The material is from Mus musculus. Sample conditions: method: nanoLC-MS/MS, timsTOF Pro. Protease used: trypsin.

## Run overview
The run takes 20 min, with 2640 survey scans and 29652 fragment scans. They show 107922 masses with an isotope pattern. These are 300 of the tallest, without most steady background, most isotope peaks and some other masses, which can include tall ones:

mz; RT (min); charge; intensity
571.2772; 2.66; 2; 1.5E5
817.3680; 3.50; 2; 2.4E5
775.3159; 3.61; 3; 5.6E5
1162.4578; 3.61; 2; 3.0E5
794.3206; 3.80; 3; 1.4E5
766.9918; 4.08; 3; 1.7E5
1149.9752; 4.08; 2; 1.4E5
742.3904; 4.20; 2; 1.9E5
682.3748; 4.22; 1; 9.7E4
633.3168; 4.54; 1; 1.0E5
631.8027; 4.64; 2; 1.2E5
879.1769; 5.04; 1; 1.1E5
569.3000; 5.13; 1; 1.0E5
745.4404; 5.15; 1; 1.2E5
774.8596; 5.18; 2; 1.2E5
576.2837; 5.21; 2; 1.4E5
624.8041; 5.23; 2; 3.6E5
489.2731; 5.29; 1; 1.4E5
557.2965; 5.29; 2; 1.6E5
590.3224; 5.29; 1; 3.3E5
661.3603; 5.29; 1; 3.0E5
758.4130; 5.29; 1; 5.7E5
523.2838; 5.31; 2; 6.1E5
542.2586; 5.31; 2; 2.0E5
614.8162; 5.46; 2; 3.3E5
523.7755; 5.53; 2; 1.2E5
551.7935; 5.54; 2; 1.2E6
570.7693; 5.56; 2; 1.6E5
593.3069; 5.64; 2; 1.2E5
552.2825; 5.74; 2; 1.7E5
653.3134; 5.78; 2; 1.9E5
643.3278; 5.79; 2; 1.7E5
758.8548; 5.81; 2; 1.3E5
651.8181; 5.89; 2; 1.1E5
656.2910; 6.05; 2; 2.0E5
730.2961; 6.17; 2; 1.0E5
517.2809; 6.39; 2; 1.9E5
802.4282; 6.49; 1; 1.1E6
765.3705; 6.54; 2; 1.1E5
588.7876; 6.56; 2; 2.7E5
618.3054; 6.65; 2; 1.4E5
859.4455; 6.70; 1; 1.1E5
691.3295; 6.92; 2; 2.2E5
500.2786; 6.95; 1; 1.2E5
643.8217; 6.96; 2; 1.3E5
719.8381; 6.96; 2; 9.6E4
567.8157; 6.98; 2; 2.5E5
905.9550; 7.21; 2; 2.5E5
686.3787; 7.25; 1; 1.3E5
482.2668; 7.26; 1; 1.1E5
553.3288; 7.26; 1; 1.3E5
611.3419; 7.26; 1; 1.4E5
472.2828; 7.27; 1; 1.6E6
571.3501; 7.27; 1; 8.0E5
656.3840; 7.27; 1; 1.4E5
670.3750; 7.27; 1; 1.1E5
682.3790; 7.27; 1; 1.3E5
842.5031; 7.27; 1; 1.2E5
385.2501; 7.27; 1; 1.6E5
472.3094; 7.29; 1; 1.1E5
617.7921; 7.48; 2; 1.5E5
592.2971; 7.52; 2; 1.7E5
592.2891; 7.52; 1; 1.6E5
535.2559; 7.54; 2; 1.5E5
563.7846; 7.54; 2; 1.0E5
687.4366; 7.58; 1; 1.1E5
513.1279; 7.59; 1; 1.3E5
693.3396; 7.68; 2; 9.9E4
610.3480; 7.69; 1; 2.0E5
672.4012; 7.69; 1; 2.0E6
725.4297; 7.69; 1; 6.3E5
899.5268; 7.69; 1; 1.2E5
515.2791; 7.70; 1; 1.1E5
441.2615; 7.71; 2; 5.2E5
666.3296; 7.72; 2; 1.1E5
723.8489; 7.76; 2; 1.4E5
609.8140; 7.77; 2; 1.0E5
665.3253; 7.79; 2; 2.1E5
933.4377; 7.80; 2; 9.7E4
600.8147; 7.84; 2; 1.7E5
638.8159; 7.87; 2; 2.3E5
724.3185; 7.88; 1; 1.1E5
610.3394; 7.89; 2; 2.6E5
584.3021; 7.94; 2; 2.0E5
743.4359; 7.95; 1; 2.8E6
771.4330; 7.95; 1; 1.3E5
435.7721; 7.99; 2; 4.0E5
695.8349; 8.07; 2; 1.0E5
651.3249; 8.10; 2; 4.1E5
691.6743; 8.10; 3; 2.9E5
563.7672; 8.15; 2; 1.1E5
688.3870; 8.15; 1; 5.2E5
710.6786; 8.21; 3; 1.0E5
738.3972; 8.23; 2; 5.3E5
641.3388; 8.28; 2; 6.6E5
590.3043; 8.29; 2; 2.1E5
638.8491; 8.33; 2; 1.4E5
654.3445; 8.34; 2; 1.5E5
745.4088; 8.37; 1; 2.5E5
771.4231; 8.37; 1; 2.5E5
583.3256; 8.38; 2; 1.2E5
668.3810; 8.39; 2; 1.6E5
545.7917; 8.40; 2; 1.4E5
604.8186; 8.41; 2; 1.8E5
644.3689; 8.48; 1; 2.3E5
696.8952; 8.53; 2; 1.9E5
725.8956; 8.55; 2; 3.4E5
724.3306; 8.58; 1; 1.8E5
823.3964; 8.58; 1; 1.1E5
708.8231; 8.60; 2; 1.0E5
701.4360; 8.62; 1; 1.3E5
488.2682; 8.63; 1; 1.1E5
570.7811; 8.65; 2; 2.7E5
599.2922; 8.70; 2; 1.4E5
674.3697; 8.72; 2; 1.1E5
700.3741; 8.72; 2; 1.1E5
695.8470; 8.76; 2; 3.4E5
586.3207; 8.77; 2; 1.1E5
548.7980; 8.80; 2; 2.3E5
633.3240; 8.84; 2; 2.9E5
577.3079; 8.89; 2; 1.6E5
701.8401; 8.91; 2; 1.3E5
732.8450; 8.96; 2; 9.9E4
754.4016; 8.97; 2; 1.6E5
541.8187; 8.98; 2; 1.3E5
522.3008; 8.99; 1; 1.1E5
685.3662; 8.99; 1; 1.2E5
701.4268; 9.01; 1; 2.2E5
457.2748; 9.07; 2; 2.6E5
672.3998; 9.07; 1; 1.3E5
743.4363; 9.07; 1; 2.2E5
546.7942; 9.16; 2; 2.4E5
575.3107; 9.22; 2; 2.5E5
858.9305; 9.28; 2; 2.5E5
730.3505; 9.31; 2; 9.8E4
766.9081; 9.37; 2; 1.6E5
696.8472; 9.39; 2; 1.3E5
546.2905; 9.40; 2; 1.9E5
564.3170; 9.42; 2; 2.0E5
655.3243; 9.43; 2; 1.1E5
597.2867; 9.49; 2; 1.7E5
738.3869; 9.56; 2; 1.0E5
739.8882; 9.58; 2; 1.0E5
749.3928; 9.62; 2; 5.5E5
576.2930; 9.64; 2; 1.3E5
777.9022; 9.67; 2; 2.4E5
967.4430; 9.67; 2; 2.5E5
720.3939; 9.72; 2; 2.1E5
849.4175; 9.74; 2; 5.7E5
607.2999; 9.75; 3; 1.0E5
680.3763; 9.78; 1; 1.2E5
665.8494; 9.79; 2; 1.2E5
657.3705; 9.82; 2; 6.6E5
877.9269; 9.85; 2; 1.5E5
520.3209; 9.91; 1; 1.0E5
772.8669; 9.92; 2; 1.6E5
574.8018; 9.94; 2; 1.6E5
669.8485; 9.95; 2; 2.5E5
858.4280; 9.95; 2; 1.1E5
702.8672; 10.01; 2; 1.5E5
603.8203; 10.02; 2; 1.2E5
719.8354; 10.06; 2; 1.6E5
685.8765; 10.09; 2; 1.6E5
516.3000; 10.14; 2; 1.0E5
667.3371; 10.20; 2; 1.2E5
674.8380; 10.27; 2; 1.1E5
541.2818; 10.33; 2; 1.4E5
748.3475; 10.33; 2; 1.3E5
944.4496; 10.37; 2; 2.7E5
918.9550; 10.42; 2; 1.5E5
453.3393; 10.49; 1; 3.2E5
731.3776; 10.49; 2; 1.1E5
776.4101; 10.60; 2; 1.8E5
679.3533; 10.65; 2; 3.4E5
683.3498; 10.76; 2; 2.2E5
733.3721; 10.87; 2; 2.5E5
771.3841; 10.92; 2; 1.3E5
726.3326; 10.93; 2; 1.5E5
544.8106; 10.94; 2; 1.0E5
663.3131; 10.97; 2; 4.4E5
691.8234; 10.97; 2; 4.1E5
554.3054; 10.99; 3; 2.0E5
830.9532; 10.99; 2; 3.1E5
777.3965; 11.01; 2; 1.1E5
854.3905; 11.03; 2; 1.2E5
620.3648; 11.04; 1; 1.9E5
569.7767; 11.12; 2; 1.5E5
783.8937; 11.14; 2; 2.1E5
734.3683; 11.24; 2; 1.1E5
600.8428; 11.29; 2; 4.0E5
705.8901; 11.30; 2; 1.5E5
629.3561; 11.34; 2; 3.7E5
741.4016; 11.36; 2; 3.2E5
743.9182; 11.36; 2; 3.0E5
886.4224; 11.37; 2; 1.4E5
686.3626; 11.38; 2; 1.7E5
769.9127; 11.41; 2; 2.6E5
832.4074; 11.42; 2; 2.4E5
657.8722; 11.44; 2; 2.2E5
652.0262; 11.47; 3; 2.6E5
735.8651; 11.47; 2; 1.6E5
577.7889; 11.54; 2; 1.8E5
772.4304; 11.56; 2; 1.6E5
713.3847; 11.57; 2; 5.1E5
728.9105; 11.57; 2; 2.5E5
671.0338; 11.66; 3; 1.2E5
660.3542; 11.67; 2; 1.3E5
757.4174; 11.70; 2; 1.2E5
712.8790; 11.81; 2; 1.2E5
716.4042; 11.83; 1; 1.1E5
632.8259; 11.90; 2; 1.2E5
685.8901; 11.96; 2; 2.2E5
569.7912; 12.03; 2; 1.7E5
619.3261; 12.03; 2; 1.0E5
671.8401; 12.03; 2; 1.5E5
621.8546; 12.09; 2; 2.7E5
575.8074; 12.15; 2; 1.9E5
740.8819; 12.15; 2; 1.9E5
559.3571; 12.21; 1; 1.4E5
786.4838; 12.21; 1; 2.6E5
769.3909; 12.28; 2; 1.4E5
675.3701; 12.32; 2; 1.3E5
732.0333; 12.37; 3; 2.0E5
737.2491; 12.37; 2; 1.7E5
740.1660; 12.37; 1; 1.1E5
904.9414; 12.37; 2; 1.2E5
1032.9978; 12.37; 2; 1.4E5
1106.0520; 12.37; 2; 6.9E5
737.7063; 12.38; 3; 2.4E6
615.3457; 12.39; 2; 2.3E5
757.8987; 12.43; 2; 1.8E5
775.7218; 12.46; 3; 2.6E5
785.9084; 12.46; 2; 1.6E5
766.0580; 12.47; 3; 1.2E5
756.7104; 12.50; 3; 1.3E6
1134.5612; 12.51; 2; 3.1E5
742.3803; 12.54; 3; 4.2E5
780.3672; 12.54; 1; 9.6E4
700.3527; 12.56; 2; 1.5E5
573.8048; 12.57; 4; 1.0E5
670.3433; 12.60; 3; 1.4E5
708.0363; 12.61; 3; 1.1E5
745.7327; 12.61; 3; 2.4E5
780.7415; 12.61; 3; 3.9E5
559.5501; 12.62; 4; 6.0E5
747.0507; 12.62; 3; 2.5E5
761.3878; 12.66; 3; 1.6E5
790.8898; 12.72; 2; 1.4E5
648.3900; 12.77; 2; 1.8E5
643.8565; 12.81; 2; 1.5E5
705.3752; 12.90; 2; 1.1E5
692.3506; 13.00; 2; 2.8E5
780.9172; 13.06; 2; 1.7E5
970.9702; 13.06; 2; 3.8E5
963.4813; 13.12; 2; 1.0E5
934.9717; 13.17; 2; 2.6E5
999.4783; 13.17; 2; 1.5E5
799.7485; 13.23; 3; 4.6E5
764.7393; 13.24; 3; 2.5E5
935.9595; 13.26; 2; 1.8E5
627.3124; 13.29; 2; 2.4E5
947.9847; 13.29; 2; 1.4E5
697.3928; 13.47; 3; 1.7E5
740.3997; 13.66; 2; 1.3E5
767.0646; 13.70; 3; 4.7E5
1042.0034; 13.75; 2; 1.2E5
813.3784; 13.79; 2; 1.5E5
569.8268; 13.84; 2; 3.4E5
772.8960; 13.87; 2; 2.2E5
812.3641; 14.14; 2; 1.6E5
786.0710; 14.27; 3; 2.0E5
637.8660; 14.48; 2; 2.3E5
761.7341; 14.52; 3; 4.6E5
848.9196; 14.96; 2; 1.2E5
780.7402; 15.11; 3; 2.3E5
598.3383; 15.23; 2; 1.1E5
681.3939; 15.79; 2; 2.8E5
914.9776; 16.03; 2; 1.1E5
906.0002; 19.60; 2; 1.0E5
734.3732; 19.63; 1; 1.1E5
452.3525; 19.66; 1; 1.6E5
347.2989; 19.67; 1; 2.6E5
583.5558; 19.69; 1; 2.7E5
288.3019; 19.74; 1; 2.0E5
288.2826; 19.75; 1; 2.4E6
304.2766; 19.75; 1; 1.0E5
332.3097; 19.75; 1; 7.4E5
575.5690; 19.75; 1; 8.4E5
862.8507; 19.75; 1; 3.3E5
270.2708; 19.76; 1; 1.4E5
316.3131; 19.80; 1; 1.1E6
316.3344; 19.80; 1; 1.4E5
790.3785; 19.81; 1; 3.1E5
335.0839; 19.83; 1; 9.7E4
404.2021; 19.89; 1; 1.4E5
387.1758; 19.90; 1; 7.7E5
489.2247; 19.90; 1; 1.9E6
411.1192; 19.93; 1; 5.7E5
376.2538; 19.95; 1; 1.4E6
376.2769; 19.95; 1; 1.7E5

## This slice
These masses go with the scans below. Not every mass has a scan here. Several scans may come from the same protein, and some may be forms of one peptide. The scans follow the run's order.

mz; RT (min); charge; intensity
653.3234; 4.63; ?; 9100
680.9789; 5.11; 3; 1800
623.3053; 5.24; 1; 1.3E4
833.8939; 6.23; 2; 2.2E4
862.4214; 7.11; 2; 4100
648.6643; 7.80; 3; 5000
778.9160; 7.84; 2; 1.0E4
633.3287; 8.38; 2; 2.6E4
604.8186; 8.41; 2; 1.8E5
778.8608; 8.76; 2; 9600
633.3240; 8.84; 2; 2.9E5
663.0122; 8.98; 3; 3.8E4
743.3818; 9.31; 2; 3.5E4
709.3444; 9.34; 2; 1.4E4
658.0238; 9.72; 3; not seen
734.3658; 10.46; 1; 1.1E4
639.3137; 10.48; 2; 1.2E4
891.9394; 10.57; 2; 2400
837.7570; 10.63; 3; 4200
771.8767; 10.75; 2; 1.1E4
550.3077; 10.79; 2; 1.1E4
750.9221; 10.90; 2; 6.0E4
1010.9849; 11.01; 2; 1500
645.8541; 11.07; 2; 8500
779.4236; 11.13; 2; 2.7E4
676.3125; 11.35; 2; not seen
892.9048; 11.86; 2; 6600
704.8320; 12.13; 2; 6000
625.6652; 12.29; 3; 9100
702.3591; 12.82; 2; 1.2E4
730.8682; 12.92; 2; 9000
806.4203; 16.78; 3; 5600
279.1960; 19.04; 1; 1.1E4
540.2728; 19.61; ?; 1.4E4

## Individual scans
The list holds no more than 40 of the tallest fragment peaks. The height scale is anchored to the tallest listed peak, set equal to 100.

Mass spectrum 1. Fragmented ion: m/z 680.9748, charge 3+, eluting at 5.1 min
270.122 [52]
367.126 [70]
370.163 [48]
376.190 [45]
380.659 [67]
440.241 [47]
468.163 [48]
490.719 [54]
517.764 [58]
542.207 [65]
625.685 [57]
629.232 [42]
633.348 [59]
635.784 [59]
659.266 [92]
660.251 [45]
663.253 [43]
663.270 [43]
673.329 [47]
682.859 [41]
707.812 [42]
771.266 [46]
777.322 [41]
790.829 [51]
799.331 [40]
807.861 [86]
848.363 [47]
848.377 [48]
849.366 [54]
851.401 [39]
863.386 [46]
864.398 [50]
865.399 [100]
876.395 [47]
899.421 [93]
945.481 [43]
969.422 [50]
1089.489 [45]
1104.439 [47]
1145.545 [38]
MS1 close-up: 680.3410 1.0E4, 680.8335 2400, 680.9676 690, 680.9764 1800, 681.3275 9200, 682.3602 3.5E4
Likeliest peptide: NEAIQAAH(+57.02)DSVAQEGQC(+57.02)R
Confidence: 25%
Also possible: NEAIQAAHD(+57.02)SVAQEGQC(+57.02)R (10%); something else (65%)
Too few site-determining ions to place the modification firmly.
Fragment assignments under the best match:
777.322: y(6)+
848.363: y(7)+
707.812: y(12)++
899.421: y(16)++
380.659: y(6)-NH3++

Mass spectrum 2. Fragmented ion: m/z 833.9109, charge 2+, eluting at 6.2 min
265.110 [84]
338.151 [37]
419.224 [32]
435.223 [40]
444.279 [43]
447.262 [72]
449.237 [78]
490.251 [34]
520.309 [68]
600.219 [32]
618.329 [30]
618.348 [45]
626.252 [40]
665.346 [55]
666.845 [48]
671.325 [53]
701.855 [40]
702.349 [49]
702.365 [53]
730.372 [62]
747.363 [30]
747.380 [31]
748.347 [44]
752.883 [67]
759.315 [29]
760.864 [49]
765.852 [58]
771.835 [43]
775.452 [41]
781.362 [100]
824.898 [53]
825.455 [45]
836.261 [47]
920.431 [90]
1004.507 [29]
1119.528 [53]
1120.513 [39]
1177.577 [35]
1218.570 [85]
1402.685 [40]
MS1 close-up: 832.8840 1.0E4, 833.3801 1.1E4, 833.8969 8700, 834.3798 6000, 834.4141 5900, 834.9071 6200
Likeliest peptide: YTALVDQEEKEDVK
Confidence: 99%
Also possible: none
Fragment assignments:
490.251: y(4)+
618.348: y(5)+
747.380: y(6)+
1004.507: y(8)+
1119.528: y(9)+
1218.570: y(10)+
1402.685: y(12)+
701.855: y(12)++
449.237: b(4)+
920.431: b(8)+
1177.577: b(10)+
760.864: b(13)++
730.372: y(6)-NH3+
824.898: precursor-H2O++

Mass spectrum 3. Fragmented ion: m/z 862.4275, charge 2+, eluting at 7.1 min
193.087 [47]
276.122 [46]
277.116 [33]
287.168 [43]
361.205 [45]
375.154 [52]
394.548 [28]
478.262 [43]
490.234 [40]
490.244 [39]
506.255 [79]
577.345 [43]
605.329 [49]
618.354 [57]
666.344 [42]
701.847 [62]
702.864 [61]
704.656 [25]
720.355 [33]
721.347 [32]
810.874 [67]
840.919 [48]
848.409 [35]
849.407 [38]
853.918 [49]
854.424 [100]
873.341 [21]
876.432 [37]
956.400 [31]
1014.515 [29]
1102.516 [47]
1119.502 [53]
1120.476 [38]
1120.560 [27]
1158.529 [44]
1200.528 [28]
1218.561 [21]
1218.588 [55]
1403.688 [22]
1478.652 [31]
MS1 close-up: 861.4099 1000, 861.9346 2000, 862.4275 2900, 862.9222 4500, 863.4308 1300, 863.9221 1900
Against scan 2, the neutral mass is about 57.03 Da heavier. Shared peaks include that scan's y(4)+, y(5)+, y(10)+ and y(12)++.
Likeliest peptide: (+57.02)-YTALVDQEEKEDVK
Confidence: 65%
Also possible: something else (35%)
Fragment assignments:
361.205: y(3)+
490.244: y(4)+
618.354: y(5)+
876.432: y(7)+
1119.502: y(9)+
1218.588: y(10)+
666.344: y(11)++
701.847: y(12)++
506.255: b(4)+
605.329: b(5)+
720.355: b(6)+
848.409: b(7)+
1478.652: b(12)+
478.262: a(4)+
853.918: precursor-NH3++
849.407: b(7)+ 13C
854.424: precursor-NH3++ 13C

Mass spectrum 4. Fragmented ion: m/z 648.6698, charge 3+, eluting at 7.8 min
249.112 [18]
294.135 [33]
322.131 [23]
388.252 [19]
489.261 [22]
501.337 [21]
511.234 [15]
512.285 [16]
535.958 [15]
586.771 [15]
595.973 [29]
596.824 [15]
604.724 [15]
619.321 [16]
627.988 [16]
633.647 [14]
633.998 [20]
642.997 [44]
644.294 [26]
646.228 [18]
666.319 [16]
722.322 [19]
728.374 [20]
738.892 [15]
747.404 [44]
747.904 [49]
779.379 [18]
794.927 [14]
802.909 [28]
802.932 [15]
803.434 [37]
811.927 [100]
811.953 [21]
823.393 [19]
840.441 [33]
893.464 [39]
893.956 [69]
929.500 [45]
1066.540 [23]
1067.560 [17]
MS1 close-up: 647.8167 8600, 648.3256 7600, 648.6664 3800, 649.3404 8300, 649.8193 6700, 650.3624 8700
Likeliest peptide: (+57.02)-TYEEGLKHEANNLQLK
Confidence: 30%
Also possible: something else (70%)
Fragment assignments:
388.252: y(3)+
501.337: y(4)+
929.500: y(8)+
747.404: y(13)++
811.927: y(14)++
893.464: y(15)++
595.973: y(15)+++
722.322: b(12)++
738.892: y(13)-NH3++
802.932: y(14)-H2O++
642.997: precursor-NH3+++
747.904: y(13)++ 13C

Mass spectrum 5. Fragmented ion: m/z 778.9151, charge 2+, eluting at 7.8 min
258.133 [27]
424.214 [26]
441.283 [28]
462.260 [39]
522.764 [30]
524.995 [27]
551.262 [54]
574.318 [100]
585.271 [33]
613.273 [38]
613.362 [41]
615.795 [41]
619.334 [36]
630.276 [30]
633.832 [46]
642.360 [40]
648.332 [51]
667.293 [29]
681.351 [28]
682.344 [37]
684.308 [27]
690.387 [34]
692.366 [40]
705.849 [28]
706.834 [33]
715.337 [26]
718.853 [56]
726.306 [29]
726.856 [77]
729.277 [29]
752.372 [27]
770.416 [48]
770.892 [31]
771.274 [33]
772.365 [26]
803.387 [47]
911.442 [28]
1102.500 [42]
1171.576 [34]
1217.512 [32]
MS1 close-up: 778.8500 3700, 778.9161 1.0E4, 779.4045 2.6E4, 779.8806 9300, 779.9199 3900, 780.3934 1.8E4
Likeliest peptide: KGAAIEALNDGELQK
Confidence: 60%
Also possible: something else (40%)
Fragment assignments:
574.318: y(5)+
803.387: y(7)+
441.283: b(5)+
770.416: precursor-NH3++

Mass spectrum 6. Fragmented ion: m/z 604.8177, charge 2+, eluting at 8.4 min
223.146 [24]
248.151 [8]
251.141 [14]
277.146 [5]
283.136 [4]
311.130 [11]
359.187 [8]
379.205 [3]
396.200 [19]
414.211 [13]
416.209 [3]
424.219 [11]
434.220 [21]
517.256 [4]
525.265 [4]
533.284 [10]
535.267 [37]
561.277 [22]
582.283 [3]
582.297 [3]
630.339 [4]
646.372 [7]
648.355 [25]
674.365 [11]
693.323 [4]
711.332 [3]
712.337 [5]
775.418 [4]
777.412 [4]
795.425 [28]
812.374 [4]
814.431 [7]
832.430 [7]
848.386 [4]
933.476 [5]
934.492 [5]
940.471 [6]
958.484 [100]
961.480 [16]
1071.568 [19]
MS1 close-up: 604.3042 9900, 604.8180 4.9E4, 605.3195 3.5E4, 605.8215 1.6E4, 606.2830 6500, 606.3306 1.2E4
Likeliest peptide: HIYFITGETK
Confidence: 99%
Also possible: none
Fragment assignments:
434.220: y(4)+
535.267: y(5)+
648.355: y(6)+
795.425: y(7)+
958.484: y(8)+
1071.568: y(9)+
414.211: b(3)+
561.277: b(4)+
674.365: b(5)+
775.418: b(6)+
832.430: b(7)+
961.480: b(8)+
359.187: y(3)-H2O+
416.209: y(4)-H2O+
517.256: y(5)-H2O+
630.339: y(6)-H2O+
777.412: y(7)-H2O+
940.471: y(8)-H2O+
396.200: b(3)-H2O+
379.205: b(6)-H2O++
814.431: b(7)-H2O+
533.284: a(4)+
646.372: a(5)+
933.476: a(8)+
424.219: int(IYF)
525.265: int(YFIT)

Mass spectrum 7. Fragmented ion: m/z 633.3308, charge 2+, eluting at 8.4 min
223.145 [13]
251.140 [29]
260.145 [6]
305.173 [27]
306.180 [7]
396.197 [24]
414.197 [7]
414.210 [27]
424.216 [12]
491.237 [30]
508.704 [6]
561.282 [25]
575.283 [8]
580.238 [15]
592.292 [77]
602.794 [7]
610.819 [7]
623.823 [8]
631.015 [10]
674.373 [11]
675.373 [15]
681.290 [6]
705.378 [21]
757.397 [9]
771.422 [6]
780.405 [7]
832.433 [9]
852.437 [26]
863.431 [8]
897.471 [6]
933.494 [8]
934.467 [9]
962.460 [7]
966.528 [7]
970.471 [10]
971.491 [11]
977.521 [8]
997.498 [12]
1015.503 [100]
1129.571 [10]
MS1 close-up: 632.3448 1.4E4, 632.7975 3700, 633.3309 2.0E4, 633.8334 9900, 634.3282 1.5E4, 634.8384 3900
Against scan 6, the neutral mass is about 57.03 Da heavier. Recurring here: scan 6's b(3)+, b(4)+, b(5)+ and b(7)+. Moved by the same mass: that scan's y(4)+ to 491.237, y(5)+ to 592.292, y(6)+ to 705.378, y(7)+ to 852.437, y(8)+ to 1015.503.
Likeliest peptide: HIYFITGE(+57.02)TK
Confidence: 70%
Also possible: something else (30%)
Fragment assignments:
491.237: y(4)+
592.292: y(5)+
705.378: y(6)+
852.437: y(7)+
1015.503: y(8)+
414.210: b(3)+
561.282: b(4)+
674.373: b(5)+
832.433: b(7)+
997.498: y(8)-H2O+
396.197: b(3)-H2O+
757.397: b(6)-H2O+

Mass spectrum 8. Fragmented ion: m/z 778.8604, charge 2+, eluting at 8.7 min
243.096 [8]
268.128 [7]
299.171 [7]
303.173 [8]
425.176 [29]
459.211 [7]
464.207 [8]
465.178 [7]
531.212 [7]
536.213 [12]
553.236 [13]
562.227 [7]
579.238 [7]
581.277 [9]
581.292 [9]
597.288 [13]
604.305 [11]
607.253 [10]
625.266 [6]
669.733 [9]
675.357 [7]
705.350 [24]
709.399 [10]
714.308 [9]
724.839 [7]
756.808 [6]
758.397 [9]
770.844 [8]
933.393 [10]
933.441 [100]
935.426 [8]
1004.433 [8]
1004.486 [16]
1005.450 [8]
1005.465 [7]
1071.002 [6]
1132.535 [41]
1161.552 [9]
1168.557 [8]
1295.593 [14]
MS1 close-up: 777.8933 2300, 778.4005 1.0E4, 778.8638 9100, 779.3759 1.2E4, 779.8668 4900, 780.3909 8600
Likeliest peptide: NFYGAAPMTAETQR
Confidence: 99%
Also possible: none
Fragment assignments:
303.173: y(2)+
604.305: y(5)+
705.350: y(6)+
933.441: y(8)+
1004.486: y(9)+
1132.535: y(11)+
1295.593: y(12)+
425.176: b(3)+
553.236: b(5)+
465.178: b(4)-NH3+
536.213: b(5)-NH3+
607.253: b(6)-NH3+

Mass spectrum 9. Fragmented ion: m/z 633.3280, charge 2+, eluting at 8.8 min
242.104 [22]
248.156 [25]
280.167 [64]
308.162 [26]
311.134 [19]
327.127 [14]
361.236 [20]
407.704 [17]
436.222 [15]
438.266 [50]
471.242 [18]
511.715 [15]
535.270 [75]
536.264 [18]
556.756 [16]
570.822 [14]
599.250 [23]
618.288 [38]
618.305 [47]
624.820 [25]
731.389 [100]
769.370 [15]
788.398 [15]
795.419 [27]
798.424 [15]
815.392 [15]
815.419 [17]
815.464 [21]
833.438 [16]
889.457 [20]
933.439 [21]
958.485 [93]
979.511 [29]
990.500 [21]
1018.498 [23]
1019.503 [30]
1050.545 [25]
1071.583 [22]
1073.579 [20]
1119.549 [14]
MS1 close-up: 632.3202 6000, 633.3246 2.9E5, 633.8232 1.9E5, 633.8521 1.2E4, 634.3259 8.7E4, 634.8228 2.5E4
Relative to scan 6, the neutral mass is about 57.02 Da heavier. Recurring here: scan 6's y(5)+, y(7)+, y(8)+ and y(9)+. Shifted by that mass: that scan's b(3)+ to 471.242, b(4)+ to 618.305, b(5)+ to 731.389, b(7)+ to 889.457, b(8)+ to 1018.498.
Likeliest peptide: (+57.02)-HIYFITGETK
Confidence: 75%
Also possible: H(+57.02)IYFITGETK (10%)
Too few site-determining ions to place the modification firmly.
Fragment assignments under the best match:
248.156: y(2)+
535.270: y(5)+
795.419: y(7)+
958.485: y(8)+
1071.583: y(9)+
471.242: b(3)+
618.305: b(4)+
731.389: b(5)+
889.457: b(7)+
1018.498: b(8)+
1119.549: b(9)+
436.222: b(7)-H2O++
990.500: a(8)+
624.820: precursor-NH3++

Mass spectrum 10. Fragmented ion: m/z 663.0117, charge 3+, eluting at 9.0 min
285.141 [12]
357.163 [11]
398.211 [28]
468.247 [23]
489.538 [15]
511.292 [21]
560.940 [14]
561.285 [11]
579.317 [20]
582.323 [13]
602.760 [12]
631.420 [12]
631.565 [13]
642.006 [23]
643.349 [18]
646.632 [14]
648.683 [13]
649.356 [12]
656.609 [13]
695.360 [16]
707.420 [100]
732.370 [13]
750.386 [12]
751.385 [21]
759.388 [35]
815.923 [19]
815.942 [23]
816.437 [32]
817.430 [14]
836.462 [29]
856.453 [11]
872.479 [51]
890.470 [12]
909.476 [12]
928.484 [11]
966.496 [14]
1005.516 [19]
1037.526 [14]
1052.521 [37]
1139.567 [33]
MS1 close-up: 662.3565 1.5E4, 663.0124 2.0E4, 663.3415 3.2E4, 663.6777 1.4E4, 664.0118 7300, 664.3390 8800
Likeliest peptide: (+57.02)-GELIQHISSEEPVLHNK
Confidence: 50%
Also possible: GE(+57.02)LIQHISSEEPVLHNK (15%); something else (35%)
Too few site-determining ions to place the modification firmly.
Fragment assignments under the best match:
398.211: y(3)+
511.292: y(4)+
707.420: y(6)+
836.462: y(7)+
1052.521: y(9)+
1139.567: y(10)+
695.360: y(12)++
759.388: y(13)++
815.923: y(14)++
872.479: y(15)++
468.247: b(8)++
561.285: y(10)-H2O++
750.386: y(13)-H2O++
928.484: y(16)-NH3++
1005.516: b(9)-NH3+

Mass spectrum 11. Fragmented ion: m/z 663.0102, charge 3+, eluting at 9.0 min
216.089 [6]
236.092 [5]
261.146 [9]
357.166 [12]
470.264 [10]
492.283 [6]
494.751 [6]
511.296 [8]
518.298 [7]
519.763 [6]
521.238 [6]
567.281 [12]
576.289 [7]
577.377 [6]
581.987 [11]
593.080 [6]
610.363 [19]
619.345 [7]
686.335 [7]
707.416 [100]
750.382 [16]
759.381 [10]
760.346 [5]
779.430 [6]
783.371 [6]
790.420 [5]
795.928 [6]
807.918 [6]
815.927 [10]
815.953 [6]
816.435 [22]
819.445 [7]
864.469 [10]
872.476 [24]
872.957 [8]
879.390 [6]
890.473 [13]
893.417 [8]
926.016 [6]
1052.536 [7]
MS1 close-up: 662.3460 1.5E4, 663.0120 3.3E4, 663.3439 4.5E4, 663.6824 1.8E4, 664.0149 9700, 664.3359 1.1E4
Likeliest peptide: (+57.02)-GELIQHISSEEPVLHNK
Confidence: 65%
Also possible: GE(+57.02)LIQHISSEEPVLHNK (10%); something else (25%)
Too few site-determining ions to place the modification firmly.
Fragment assignments under the best match:
511.296: y(4)+
610.363: y(5)+
707.416: y(6)+
1052.536: y(9)+
759.381: y(13)++
815.927: y(14)++
872.476: y(15)++
470.264: b(4)+
576.289: b(10)++
819.445: y(7)-NH3+
750.382: y(13)-H2O++
567.281: b(10)-H2O++

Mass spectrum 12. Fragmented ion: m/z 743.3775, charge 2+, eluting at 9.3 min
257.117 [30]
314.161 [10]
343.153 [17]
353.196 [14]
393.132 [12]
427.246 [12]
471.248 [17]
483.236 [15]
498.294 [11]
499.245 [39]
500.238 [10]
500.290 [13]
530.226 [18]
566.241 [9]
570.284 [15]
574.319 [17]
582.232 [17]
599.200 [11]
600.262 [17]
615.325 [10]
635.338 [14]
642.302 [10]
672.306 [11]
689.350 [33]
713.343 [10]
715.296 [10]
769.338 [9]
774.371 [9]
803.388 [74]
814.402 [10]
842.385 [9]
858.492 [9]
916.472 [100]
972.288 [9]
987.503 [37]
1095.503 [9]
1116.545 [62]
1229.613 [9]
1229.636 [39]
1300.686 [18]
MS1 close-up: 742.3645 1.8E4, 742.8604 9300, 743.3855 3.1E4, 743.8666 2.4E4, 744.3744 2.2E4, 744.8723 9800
Likeliest peptide: (+57.02)-GAAIEALNDGELQK
Confidence: 70%
Also possible: something else (30%)
Fragment assignments:
574.319: y(5)+
689.350: y(6)+
803.388: y(7)+
916.472: y(8)+
987.503: y(9)+
1116.545: y(10)+
1229.636: y(11)+
615.325: y(11)++
1300.686: y(12)+
499.245: b(5)+
570.284: b(6)+
672.306: y(6)-NH3+

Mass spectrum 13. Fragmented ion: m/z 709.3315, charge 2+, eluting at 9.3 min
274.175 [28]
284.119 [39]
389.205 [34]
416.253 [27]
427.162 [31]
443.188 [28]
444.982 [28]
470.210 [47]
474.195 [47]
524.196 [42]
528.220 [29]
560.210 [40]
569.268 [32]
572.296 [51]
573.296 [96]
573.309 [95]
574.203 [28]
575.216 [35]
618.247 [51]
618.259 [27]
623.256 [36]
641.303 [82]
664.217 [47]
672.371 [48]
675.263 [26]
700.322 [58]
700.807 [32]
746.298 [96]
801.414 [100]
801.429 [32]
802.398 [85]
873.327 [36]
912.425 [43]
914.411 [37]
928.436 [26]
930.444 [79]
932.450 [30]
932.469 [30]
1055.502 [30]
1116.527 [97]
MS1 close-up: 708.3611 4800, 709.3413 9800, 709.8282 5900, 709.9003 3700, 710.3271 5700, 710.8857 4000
Likeliest peptide: ATEWEEVSPDVR
Confidence: 90%
Also possible: none
Fragment assignments:
573.296: y(5)+
672.371: y(6)+
801.414: y(7)+
930.444: y(8)+
1116.527: y(9)+
746.298: b(6)+
912.425: y(8)-H2O+
284.119: b(3)-H2O+
470.210: b(4)-H2O+
700.322: precursor-H2O++
700.807: precursor-NH3++

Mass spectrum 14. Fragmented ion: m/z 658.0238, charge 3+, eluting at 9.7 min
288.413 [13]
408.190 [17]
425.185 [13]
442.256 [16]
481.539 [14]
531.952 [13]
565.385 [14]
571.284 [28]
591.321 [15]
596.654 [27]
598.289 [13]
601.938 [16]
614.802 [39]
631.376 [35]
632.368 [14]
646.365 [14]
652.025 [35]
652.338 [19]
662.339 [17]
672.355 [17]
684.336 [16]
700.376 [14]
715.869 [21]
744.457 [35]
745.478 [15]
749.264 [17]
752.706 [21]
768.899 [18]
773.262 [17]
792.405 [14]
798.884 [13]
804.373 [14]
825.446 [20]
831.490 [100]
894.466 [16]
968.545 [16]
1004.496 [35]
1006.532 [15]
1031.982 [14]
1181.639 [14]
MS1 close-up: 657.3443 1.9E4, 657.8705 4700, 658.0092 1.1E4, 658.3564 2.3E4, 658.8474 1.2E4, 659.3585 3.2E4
Likeliest peptide: KH(+57.02)LEINPDHSIIETLR
Confidence: 15%
Also possible: (+57.02)-KHLEINPDHSIIETLR (15%); something else (70%)
Too few site-determining ions to place the modification firmly.
Fragment assignments under the best match:
631.376: y(5)+
744.457: y(6)+
831.490: y(7)+
968.545: y(8)+
768.899: y(13)++
825.446: y(14)++
1004.496: b(8)+
571.284: b(9)++
614.802: b(10)++
792.405: b(13)++
662.339: b(11)-H2O++
652.025: precursor-H2O+++
652.338: precursor-NH3+++

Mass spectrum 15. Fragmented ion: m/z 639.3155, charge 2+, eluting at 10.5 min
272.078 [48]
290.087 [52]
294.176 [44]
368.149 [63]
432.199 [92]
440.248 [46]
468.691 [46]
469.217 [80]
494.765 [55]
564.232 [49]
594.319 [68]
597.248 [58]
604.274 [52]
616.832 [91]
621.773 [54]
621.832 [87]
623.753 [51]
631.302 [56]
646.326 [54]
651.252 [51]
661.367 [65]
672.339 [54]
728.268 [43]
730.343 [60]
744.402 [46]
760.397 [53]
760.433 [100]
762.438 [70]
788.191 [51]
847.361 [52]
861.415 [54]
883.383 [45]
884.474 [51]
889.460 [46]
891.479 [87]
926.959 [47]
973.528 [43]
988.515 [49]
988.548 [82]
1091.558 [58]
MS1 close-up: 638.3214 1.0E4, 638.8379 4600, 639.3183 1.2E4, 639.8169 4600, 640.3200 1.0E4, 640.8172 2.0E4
Likeliest peptide: DSSPMVIC(+57.02)QLK
Confidence: 99%
Also possible: none
Fragment assignments:
661.367: y(5)+
760.433: y(6)+
891.479: y(7)+
988.515: y(8)+
494.765: y(8)++
730.343: b(7)+

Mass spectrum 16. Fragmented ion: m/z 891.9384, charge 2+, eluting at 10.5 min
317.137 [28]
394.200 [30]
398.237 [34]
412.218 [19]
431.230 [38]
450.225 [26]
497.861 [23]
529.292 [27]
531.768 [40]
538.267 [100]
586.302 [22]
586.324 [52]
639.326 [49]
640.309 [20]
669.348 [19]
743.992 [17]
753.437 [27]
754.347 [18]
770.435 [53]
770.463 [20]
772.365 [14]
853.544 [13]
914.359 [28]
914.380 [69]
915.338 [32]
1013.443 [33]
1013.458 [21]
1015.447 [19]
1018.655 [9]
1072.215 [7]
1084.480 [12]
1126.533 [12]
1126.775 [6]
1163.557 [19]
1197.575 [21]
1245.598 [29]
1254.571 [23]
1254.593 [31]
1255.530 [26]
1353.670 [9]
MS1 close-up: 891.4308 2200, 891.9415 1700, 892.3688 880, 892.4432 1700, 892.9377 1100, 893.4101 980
Likeliest peptide: (+57.02)-TTGLVGLAVC(+57.02)DTPHER
Confidence: 70%
Also possible: something else (30%)
Fragment assignments:
538.267: y(4)+
639.326: y(5)+
754.347: y(6)+
914.380: y(7)+
1013.443: y(8)+
1084.480: y(9)+
1197.575: y(10)+
1254.593: y(11)+
1353.670: y(12)+
529.292: b(5)+
586.324: b(6)+
770.435: b(8)+
1245.598: b(12)+
412.218: b(4)-H2O+

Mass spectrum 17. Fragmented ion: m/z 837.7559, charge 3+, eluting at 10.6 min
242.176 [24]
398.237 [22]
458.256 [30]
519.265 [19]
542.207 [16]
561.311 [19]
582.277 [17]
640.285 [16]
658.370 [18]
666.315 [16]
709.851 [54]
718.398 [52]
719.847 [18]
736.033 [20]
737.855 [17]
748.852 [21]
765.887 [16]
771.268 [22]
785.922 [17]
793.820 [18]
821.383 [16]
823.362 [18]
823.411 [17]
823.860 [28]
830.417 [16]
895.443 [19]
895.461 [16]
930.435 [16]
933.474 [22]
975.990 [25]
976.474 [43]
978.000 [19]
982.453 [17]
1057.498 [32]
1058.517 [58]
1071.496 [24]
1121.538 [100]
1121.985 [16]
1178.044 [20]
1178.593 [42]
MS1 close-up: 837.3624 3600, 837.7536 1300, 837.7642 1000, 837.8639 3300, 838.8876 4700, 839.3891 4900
Likeliest peptide: (+57.02)-VLQYYQESEKPEELGSVTVQK
Confidence: 30%
Also possible: something else (70%)
Fragment assignments:
718.398: y(7)+
765.887: y(14)++
830.417: y(15)++
975.990: y(17)++
1057.498: y(18)++
1121.538: y(19)++
398.237: b(3)+
561.311: b(4)+
458.256: y(4)-NH3+

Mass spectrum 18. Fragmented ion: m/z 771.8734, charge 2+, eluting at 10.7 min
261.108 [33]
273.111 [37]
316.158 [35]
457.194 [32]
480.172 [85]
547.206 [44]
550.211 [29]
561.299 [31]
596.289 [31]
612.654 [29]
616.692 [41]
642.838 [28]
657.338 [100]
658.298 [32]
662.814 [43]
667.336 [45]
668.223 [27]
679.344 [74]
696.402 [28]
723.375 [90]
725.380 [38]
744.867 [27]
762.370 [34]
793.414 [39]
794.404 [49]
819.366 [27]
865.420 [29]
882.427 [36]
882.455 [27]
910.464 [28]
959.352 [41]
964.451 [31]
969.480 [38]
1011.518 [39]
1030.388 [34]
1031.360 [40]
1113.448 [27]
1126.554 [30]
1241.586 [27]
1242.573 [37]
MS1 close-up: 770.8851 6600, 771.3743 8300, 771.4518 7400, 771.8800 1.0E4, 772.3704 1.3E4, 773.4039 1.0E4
Likeliest peptide: SLTN(+0.98)DWEEHLAVK
Confidence: 80%
Also possible: something else (20%)
Fragment assignments:
696.402: y(6)+
1011.518: y(8)+
1126.554: y(9)+
1241.586: y(10)+
1113.448: b(9)+
662.814: y(11)-H2O++
959.352: b(8)-NH3+

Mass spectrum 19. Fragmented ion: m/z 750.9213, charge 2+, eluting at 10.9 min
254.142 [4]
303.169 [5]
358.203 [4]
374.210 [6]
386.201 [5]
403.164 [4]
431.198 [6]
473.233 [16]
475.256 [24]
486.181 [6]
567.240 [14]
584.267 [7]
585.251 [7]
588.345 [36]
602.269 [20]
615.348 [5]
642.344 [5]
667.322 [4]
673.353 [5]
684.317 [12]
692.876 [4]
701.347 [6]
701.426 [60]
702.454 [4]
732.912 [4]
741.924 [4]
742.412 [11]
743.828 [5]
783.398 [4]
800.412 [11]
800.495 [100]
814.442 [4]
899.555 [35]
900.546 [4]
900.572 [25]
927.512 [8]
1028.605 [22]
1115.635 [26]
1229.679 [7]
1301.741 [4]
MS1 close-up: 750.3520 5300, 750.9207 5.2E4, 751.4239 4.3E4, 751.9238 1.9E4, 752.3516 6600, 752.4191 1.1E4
Likeliest peptide: VTANSEVVIITAGAR
Confidence: 99%
Also possible: none
Fragment assignments:
374.210: y(4)+
475.256: y(5)+
588.345: y(6)+
701.426: y(7)+
800.495: y(8)+
899.555: y(9)+
1028.605: y(10)+
1115.635: y(11)+
1229.679: y(12)+
615.348: y(12)++
386.201: b(4)+
473.233: b(5)+
602.269: b(6)+
701.347: b(7)+
800.412: b(8)+
642.344: y(13)-NH3++
692.876: y(14)-NH3++
584.267: b(6)-H2O+
585.251: b(6)-NH3+
684.317: b(7)-NH3+
673.353: a(7)+
742.412: precursor-NH3++

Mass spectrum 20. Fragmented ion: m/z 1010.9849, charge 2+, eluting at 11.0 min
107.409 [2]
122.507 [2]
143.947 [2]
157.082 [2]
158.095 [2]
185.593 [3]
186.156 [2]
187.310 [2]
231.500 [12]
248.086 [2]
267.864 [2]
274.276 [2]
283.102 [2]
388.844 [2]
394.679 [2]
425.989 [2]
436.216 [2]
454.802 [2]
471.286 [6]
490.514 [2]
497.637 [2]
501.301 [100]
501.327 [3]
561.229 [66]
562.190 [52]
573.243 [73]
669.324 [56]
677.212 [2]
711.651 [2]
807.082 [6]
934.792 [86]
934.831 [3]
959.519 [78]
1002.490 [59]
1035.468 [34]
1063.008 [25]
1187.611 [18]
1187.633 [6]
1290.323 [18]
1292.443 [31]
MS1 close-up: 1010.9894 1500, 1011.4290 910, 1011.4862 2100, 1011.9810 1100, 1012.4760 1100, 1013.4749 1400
Likeliest peptide: AEC(+57.02)SLC(+57.02)IQTQDTLPASVK
Confidence: 60%
Also possible: something else (40%)
Fragment assignments:
501.301: y(5)+
1187.633: y(11)+
561.229: b(5)+
1002.490: precursor-NH3++

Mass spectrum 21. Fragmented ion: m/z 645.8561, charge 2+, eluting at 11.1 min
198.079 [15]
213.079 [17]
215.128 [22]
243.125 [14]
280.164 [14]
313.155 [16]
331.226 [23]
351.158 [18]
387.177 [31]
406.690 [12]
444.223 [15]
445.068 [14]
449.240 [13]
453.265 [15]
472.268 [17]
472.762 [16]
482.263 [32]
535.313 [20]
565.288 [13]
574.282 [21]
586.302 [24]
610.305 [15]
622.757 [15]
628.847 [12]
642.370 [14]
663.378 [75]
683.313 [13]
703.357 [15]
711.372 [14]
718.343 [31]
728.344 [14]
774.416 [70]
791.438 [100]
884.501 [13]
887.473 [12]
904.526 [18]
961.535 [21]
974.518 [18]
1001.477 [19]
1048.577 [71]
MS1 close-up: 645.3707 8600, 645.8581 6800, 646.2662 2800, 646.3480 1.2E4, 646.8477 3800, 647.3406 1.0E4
Likeliest peptide: ELSGIQQGFLAK
Confidence: 99%
Also possible: none
Fragment assignments:
331.226: y(3)+
535.313: y(5)+
663.378: y(6)+
791.438: y(7)+
904.526: y(8)+
961.535: y(9)+
1048.577: y(10)+
774.416: y(7)-NH3+
472.762: y(9)-NH3++
482.263: b(5)-H2O+
610.305: b(6)-H2O+

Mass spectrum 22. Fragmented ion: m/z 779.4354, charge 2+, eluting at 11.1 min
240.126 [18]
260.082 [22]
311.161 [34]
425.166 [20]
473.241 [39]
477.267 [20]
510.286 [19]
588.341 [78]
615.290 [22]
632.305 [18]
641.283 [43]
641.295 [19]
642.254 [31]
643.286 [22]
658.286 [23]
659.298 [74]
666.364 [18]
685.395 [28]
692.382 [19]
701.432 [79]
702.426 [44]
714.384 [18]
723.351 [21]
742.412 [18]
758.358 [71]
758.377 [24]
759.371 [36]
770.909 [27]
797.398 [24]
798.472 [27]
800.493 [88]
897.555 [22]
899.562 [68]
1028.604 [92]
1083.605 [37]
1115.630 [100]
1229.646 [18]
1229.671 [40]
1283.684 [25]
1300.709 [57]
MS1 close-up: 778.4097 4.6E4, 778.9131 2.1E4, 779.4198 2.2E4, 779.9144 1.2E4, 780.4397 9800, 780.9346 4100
Likeliest peptide: no confident match

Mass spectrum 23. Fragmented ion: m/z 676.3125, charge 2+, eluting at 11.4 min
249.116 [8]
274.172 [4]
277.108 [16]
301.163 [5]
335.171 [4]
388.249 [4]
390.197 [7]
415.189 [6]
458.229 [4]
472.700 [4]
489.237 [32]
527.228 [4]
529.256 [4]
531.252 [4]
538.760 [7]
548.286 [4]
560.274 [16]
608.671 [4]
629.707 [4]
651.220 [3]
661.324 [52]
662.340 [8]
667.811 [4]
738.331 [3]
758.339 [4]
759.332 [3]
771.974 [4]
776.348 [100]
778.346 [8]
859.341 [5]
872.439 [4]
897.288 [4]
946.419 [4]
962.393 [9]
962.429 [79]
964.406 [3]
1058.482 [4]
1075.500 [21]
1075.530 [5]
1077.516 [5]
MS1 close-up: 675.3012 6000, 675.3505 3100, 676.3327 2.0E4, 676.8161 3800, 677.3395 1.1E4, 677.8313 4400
Likeliest peptide: FEIWDTAGQER
Confidence: 99%
Also possible: none
Fragment assignments:
489.237: y(4)+
560.274: y(5)+
661.324: y(6)+
776.348: y(7)+
962.429: y(8)+
1075.530: y(9)+
390.197: b(3)+
415.189: y(3)-NH3+
758.339: y(7)-H2O+
759.332: y(7)-NH3+
1058.482: y(9)-NH3+
529.256: y(9)-H2O++
667.811: precursor-NH3++

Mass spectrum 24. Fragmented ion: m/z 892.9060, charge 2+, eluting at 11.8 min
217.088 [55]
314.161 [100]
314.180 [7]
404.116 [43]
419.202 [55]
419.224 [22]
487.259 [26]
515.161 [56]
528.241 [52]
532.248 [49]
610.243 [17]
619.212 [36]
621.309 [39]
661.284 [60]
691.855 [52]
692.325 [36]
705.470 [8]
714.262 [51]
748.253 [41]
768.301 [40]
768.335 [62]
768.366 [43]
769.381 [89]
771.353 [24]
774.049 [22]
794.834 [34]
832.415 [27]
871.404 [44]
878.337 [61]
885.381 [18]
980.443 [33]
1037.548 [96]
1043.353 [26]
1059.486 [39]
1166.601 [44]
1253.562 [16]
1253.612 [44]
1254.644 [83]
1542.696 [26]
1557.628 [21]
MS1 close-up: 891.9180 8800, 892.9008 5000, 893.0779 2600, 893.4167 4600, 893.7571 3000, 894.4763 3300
Likeliest peptide: (+57.02)-GEC(+57.02)QSEGVLFFQGNR
Confidence: 70%
Also possible: something else (30%)
Fragment assignments:
621.309: y(5)+
768.366: y(6)+
1037.548: y(9)+
1166.601: y(10)+
1253.612: y(11)+
771.353: y(13)++
404.116: b(3)+
619.212: b(5)+
748.253: b(6)+
515.161: b(4)-NH3+

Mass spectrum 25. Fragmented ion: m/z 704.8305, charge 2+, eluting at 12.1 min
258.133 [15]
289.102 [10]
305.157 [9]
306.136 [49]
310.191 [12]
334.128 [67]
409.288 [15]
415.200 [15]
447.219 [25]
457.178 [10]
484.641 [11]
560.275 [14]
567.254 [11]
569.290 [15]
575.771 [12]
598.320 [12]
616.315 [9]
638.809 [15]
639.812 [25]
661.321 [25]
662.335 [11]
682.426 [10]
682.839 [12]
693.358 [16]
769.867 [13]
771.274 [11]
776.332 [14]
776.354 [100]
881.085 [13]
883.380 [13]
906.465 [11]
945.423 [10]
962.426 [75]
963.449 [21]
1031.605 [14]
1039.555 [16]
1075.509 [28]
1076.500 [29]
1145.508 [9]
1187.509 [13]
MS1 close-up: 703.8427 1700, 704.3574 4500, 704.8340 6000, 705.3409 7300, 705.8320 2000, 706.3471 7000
Against scan 23, the neutral mass is about 57.04 Da heavier. Recurring here: that scan's y(5)+, y(6)+, y(7)+, y(8)+ and y(9)+.
Likeliest peptide: (+57.02)-FEIWDTAGQER
Confidence: 65%
Also possible: FE(+57.02)IWDTAGQER (10%); something else (25%)
Too few site-determining ions to place the modification firmly.
Fragment assignments under the best match:
560.275: y(5)+
661.321: y(6)+
776.354: y(7)+
962.426: y(8)+
1075.509: y(9)+
447.219: b(3)+

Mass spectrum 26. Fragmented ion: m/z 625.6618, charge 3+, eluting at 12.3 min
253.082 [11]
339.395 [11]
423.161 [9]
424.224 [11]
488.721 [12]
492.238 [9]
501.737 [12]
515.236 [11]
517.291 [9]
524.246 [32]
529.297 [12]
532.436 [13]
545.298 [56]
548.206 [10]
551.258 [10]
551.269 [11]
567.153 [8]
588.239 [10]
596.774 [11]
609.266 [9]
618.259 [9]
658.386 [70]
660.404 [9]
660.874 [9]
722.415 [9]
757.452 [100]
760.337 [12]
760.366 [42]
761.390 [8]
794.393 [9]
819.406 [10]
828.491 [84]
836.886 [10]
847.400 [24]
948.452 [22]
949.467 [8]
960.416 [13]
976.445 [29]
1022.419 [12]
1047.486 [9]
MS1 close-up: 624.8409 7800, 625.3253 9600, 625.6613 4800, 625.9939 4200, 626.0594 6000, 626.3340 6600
Likeliest peptide: SQRPSGFSEAAVLQEIR
Confidence: 99%
Also possible: none
Fragment assignments:
545.298: y(4)+
658.386: y(5)+
757.452: y(6)+
828.491: y(7)+
760.366: b(7)+
847.400: b(8)+
976.445: b(9)+
488.721: b(9)++
1047.486: b(10)+
524.246: b(10)++
794.393: b(15)++
515.236: b(10)-H2O++
551.258: b(11)-NH3++
819.406: a(8)+
948.452: a(9)+

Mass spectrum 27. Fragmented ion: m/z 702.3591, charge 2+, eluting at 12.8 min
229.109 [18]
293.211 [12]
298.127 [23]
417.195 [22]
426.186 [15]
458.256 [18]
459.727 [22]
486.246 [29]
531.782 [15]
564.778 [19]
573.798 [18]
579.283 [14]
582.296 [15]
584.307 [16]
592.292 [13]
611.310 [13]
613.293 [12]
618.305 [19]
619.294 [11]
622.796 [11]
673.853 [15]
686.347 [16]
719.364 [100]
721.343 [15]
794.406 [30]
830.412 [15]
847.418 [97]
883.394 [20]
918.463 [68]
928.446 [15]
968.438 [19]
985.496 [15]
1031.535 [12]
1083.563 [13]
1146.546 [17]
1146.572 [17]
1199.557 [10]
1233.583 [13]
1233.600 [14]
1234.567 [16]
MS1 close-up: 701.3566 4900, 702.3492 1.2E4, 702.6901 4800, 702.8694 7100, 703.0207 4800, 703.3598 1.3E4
Likeliest peptide: GISDLAQHYLMR
Confidence: 99%
Also possible: none
Fragment assignments:
582.296: y(4)+
719.364: y(5)+
847.418: y(6)+
918.463: y(7)+
459.727: y(7)++
1031.535: y(8)+
1146.572: y(9)+
573.798: y(9)++
1233.600: y(10)+
673.853: y(11)++
830.412: y(6)-NH3+
564.778: y(9)-H2O++
968.438: b(9)-NH3+

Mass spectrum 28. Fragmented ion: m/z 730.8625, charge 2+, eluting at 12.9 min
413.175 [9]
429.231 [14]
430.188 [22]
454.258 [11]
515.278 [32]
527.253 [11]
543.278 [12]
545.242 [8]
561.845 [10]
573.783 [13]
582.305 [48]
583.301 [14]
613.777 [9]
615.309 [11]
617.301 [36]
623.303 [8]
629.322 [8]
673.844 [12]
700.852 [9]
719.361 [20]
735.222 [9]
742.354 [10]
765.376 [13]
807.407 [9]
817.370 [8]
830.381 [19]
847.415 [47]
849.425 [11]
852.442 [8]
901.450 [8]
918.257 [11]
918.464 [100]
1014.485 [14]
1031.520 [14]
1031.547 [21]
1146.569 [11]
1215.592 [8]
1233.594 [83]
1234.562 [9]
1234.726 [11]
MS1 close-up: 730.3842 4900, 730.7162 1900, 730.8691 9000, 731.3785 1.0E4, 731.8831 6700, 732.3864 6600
Compared with scan 27, the neutral mass is about 57.01 Da heavier. Recurring here: that scan's y(4)+, y(5)+, y(6)+, y(7)+, y(8)+, y(9)+, y(10)+ and y(11)++.
Likeliest peptide: (+57.02)-GISDLAQHYLMR
Confidence: 80%
Also possible: something else (20%)
Fragment assignments:
582.305: y(4)+
719.361: y(5)+
847.415: y(6)+
918.464: y(7)+
1031.547: y(8)+
1146.569: y(9)+
573.783: y(9)++
1233.594: y(10)+
617.301: y(10)++
673.844: y(11)++
430.188: b(4)+
543.278: b(5)+
742.354: b(7)+
830.381: y(6)-NH3+
901.450: y(7)-NH3+
1215.592: y(10)-H2O+
515.278: a(5)+
429.231: int(ISDL)

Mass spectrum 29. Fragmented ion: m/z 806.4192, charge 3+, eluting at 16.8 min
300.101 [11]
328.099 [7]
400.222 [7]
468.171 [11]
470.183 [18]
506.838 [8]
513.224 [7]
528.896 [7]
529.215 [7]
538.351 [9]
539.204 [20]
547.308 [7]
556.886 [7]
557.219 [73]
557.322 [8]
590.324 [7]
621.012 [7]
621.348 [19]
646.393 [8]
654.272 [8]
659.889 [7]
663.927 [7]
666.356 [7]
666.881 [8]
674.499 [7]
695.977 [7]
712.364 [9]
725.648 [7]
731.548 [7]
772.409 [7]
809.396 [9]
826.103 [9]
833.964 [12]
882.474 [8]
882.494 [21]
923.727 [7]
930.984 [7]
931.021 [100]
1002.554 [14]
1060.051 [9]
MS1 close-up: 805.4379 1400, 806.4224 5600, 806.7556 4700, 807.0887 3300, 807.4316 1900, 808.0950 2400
Likeliest peptide: SPDDAAPPPAYSVHVLSSLLPGAR
Confidence: 60%
Also possible: something else (40%)
Fragment assignments:
833.964: y(16)++
882.494: y(17)++
931.021: y(18)++
557.219: b(6)+
654.272: b(7)+
809.396: b(16)++
468.171: b(5)-H2O+
539.204: b(6)-H2O+

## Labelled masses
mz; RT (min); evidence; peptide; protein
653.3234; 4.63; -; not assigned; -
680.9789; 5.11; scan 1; NEAIQAAH(+57.02)DSVAQEGQC(+57.02)R (only a guess); Uchl1, if the peptide is right
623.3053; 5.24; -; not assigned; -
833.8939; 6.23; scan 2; YTALVDQEEKEDVK; Atp5pd
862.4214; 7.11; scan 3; (+57.02)-YTALVDQEEKEDVK (uncertain); Atp5pd, if the peptide is right
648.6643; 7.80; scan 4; (+57.02)-TYEEGLKHEANNLQLK (only a guess); Stip1, if the peptide is right
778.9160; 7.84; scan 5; KGAAIEALNDGELQK (uncertain); St13, if the peptide is right
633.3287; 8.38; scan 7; HIYFITGE(+57.02)TK (uncertain); Hsp90aa1, if the peptide is right
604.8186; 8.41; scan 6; HIYFITGETK; Hsp90aa1
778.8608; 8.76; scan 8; NFYGAAPMTAETQR; Acsbg1
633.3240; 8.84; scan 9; (+57.02)-HIYFITGETK (site uncertain); Hsp90aa1
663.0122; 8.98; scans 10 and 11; (+57.02)-GELIQHISSEEPVLHNK (uncertain); Ldhal6b, if the peptide is right
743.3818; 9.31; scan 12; (+57.02)-GAAIEALNDGELQK (uncertain); St13, if the peptide is right
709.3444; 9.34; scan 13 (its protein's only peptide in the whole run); ATEWEEVSPDVR; Capn11 (rests on one peptide)
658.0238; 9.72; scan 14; KH(+57.02)LEINPDHSIIETLR (only a guess); Hsp90aa1, if the peptide is right
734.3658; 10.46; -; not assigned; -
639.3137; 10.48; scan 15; DSSPMVIC(+57.02)QLK; Tesmin
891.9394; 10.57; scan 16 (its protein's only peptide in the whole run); (+57.02)-TTGLVGLAVC(+57.02)DTPHER (uncertain); Ndufa5, if the peptide is right (rests on one peptide)
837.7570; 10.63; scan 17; (+57.02)-VLQYYQESEKPEELGSVTVQK (only a guess); Mtch2, if the peptide is right
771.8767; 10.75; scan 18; SLTN(+0.98)DWEEHLAVK (uncertain); Hsp90aa1, if the peptide is right
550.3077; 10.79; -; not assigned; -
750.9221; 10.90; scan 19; VTANSEVVIITAGAR; Ldhal6b
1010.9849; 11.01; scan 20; AEC(+57.02)SLC(+57.02)IQTQDTLPASVK (uncertain); Setx, if the peptide is right
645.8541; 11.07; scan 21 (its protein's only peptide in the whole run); ELSGIQQGFLAK; Bag1 (rests on one peptide)
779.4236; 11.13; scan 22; not assigned; -
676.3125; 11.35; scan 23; FEIWDTAGQER; Rab5c (or a close relative)
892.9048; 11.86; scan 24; (+57.02)-GEC(+57.02)QSEGVLFFQGNR (uncertain); Hpx, if the peptide is right
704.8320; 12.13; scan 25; (+57.02)-FEIWDTAGQER (uncertain); Rab5c (or a close relative), if the peptide is right
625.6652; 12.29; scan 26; SQRPSGFSEAAVLQEIR; Irgc
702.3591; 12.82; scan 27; GISDLAQHYLMR; Cct3
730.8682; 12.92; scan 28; (+57.02)-GISDLAQHYLMR (uncertain); Cct3, if the peptide is right
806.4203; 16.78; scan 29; SPDDAAPPPAYSVHVLSSLLPGAR (uncertain); Tesmin, if the peptide is right
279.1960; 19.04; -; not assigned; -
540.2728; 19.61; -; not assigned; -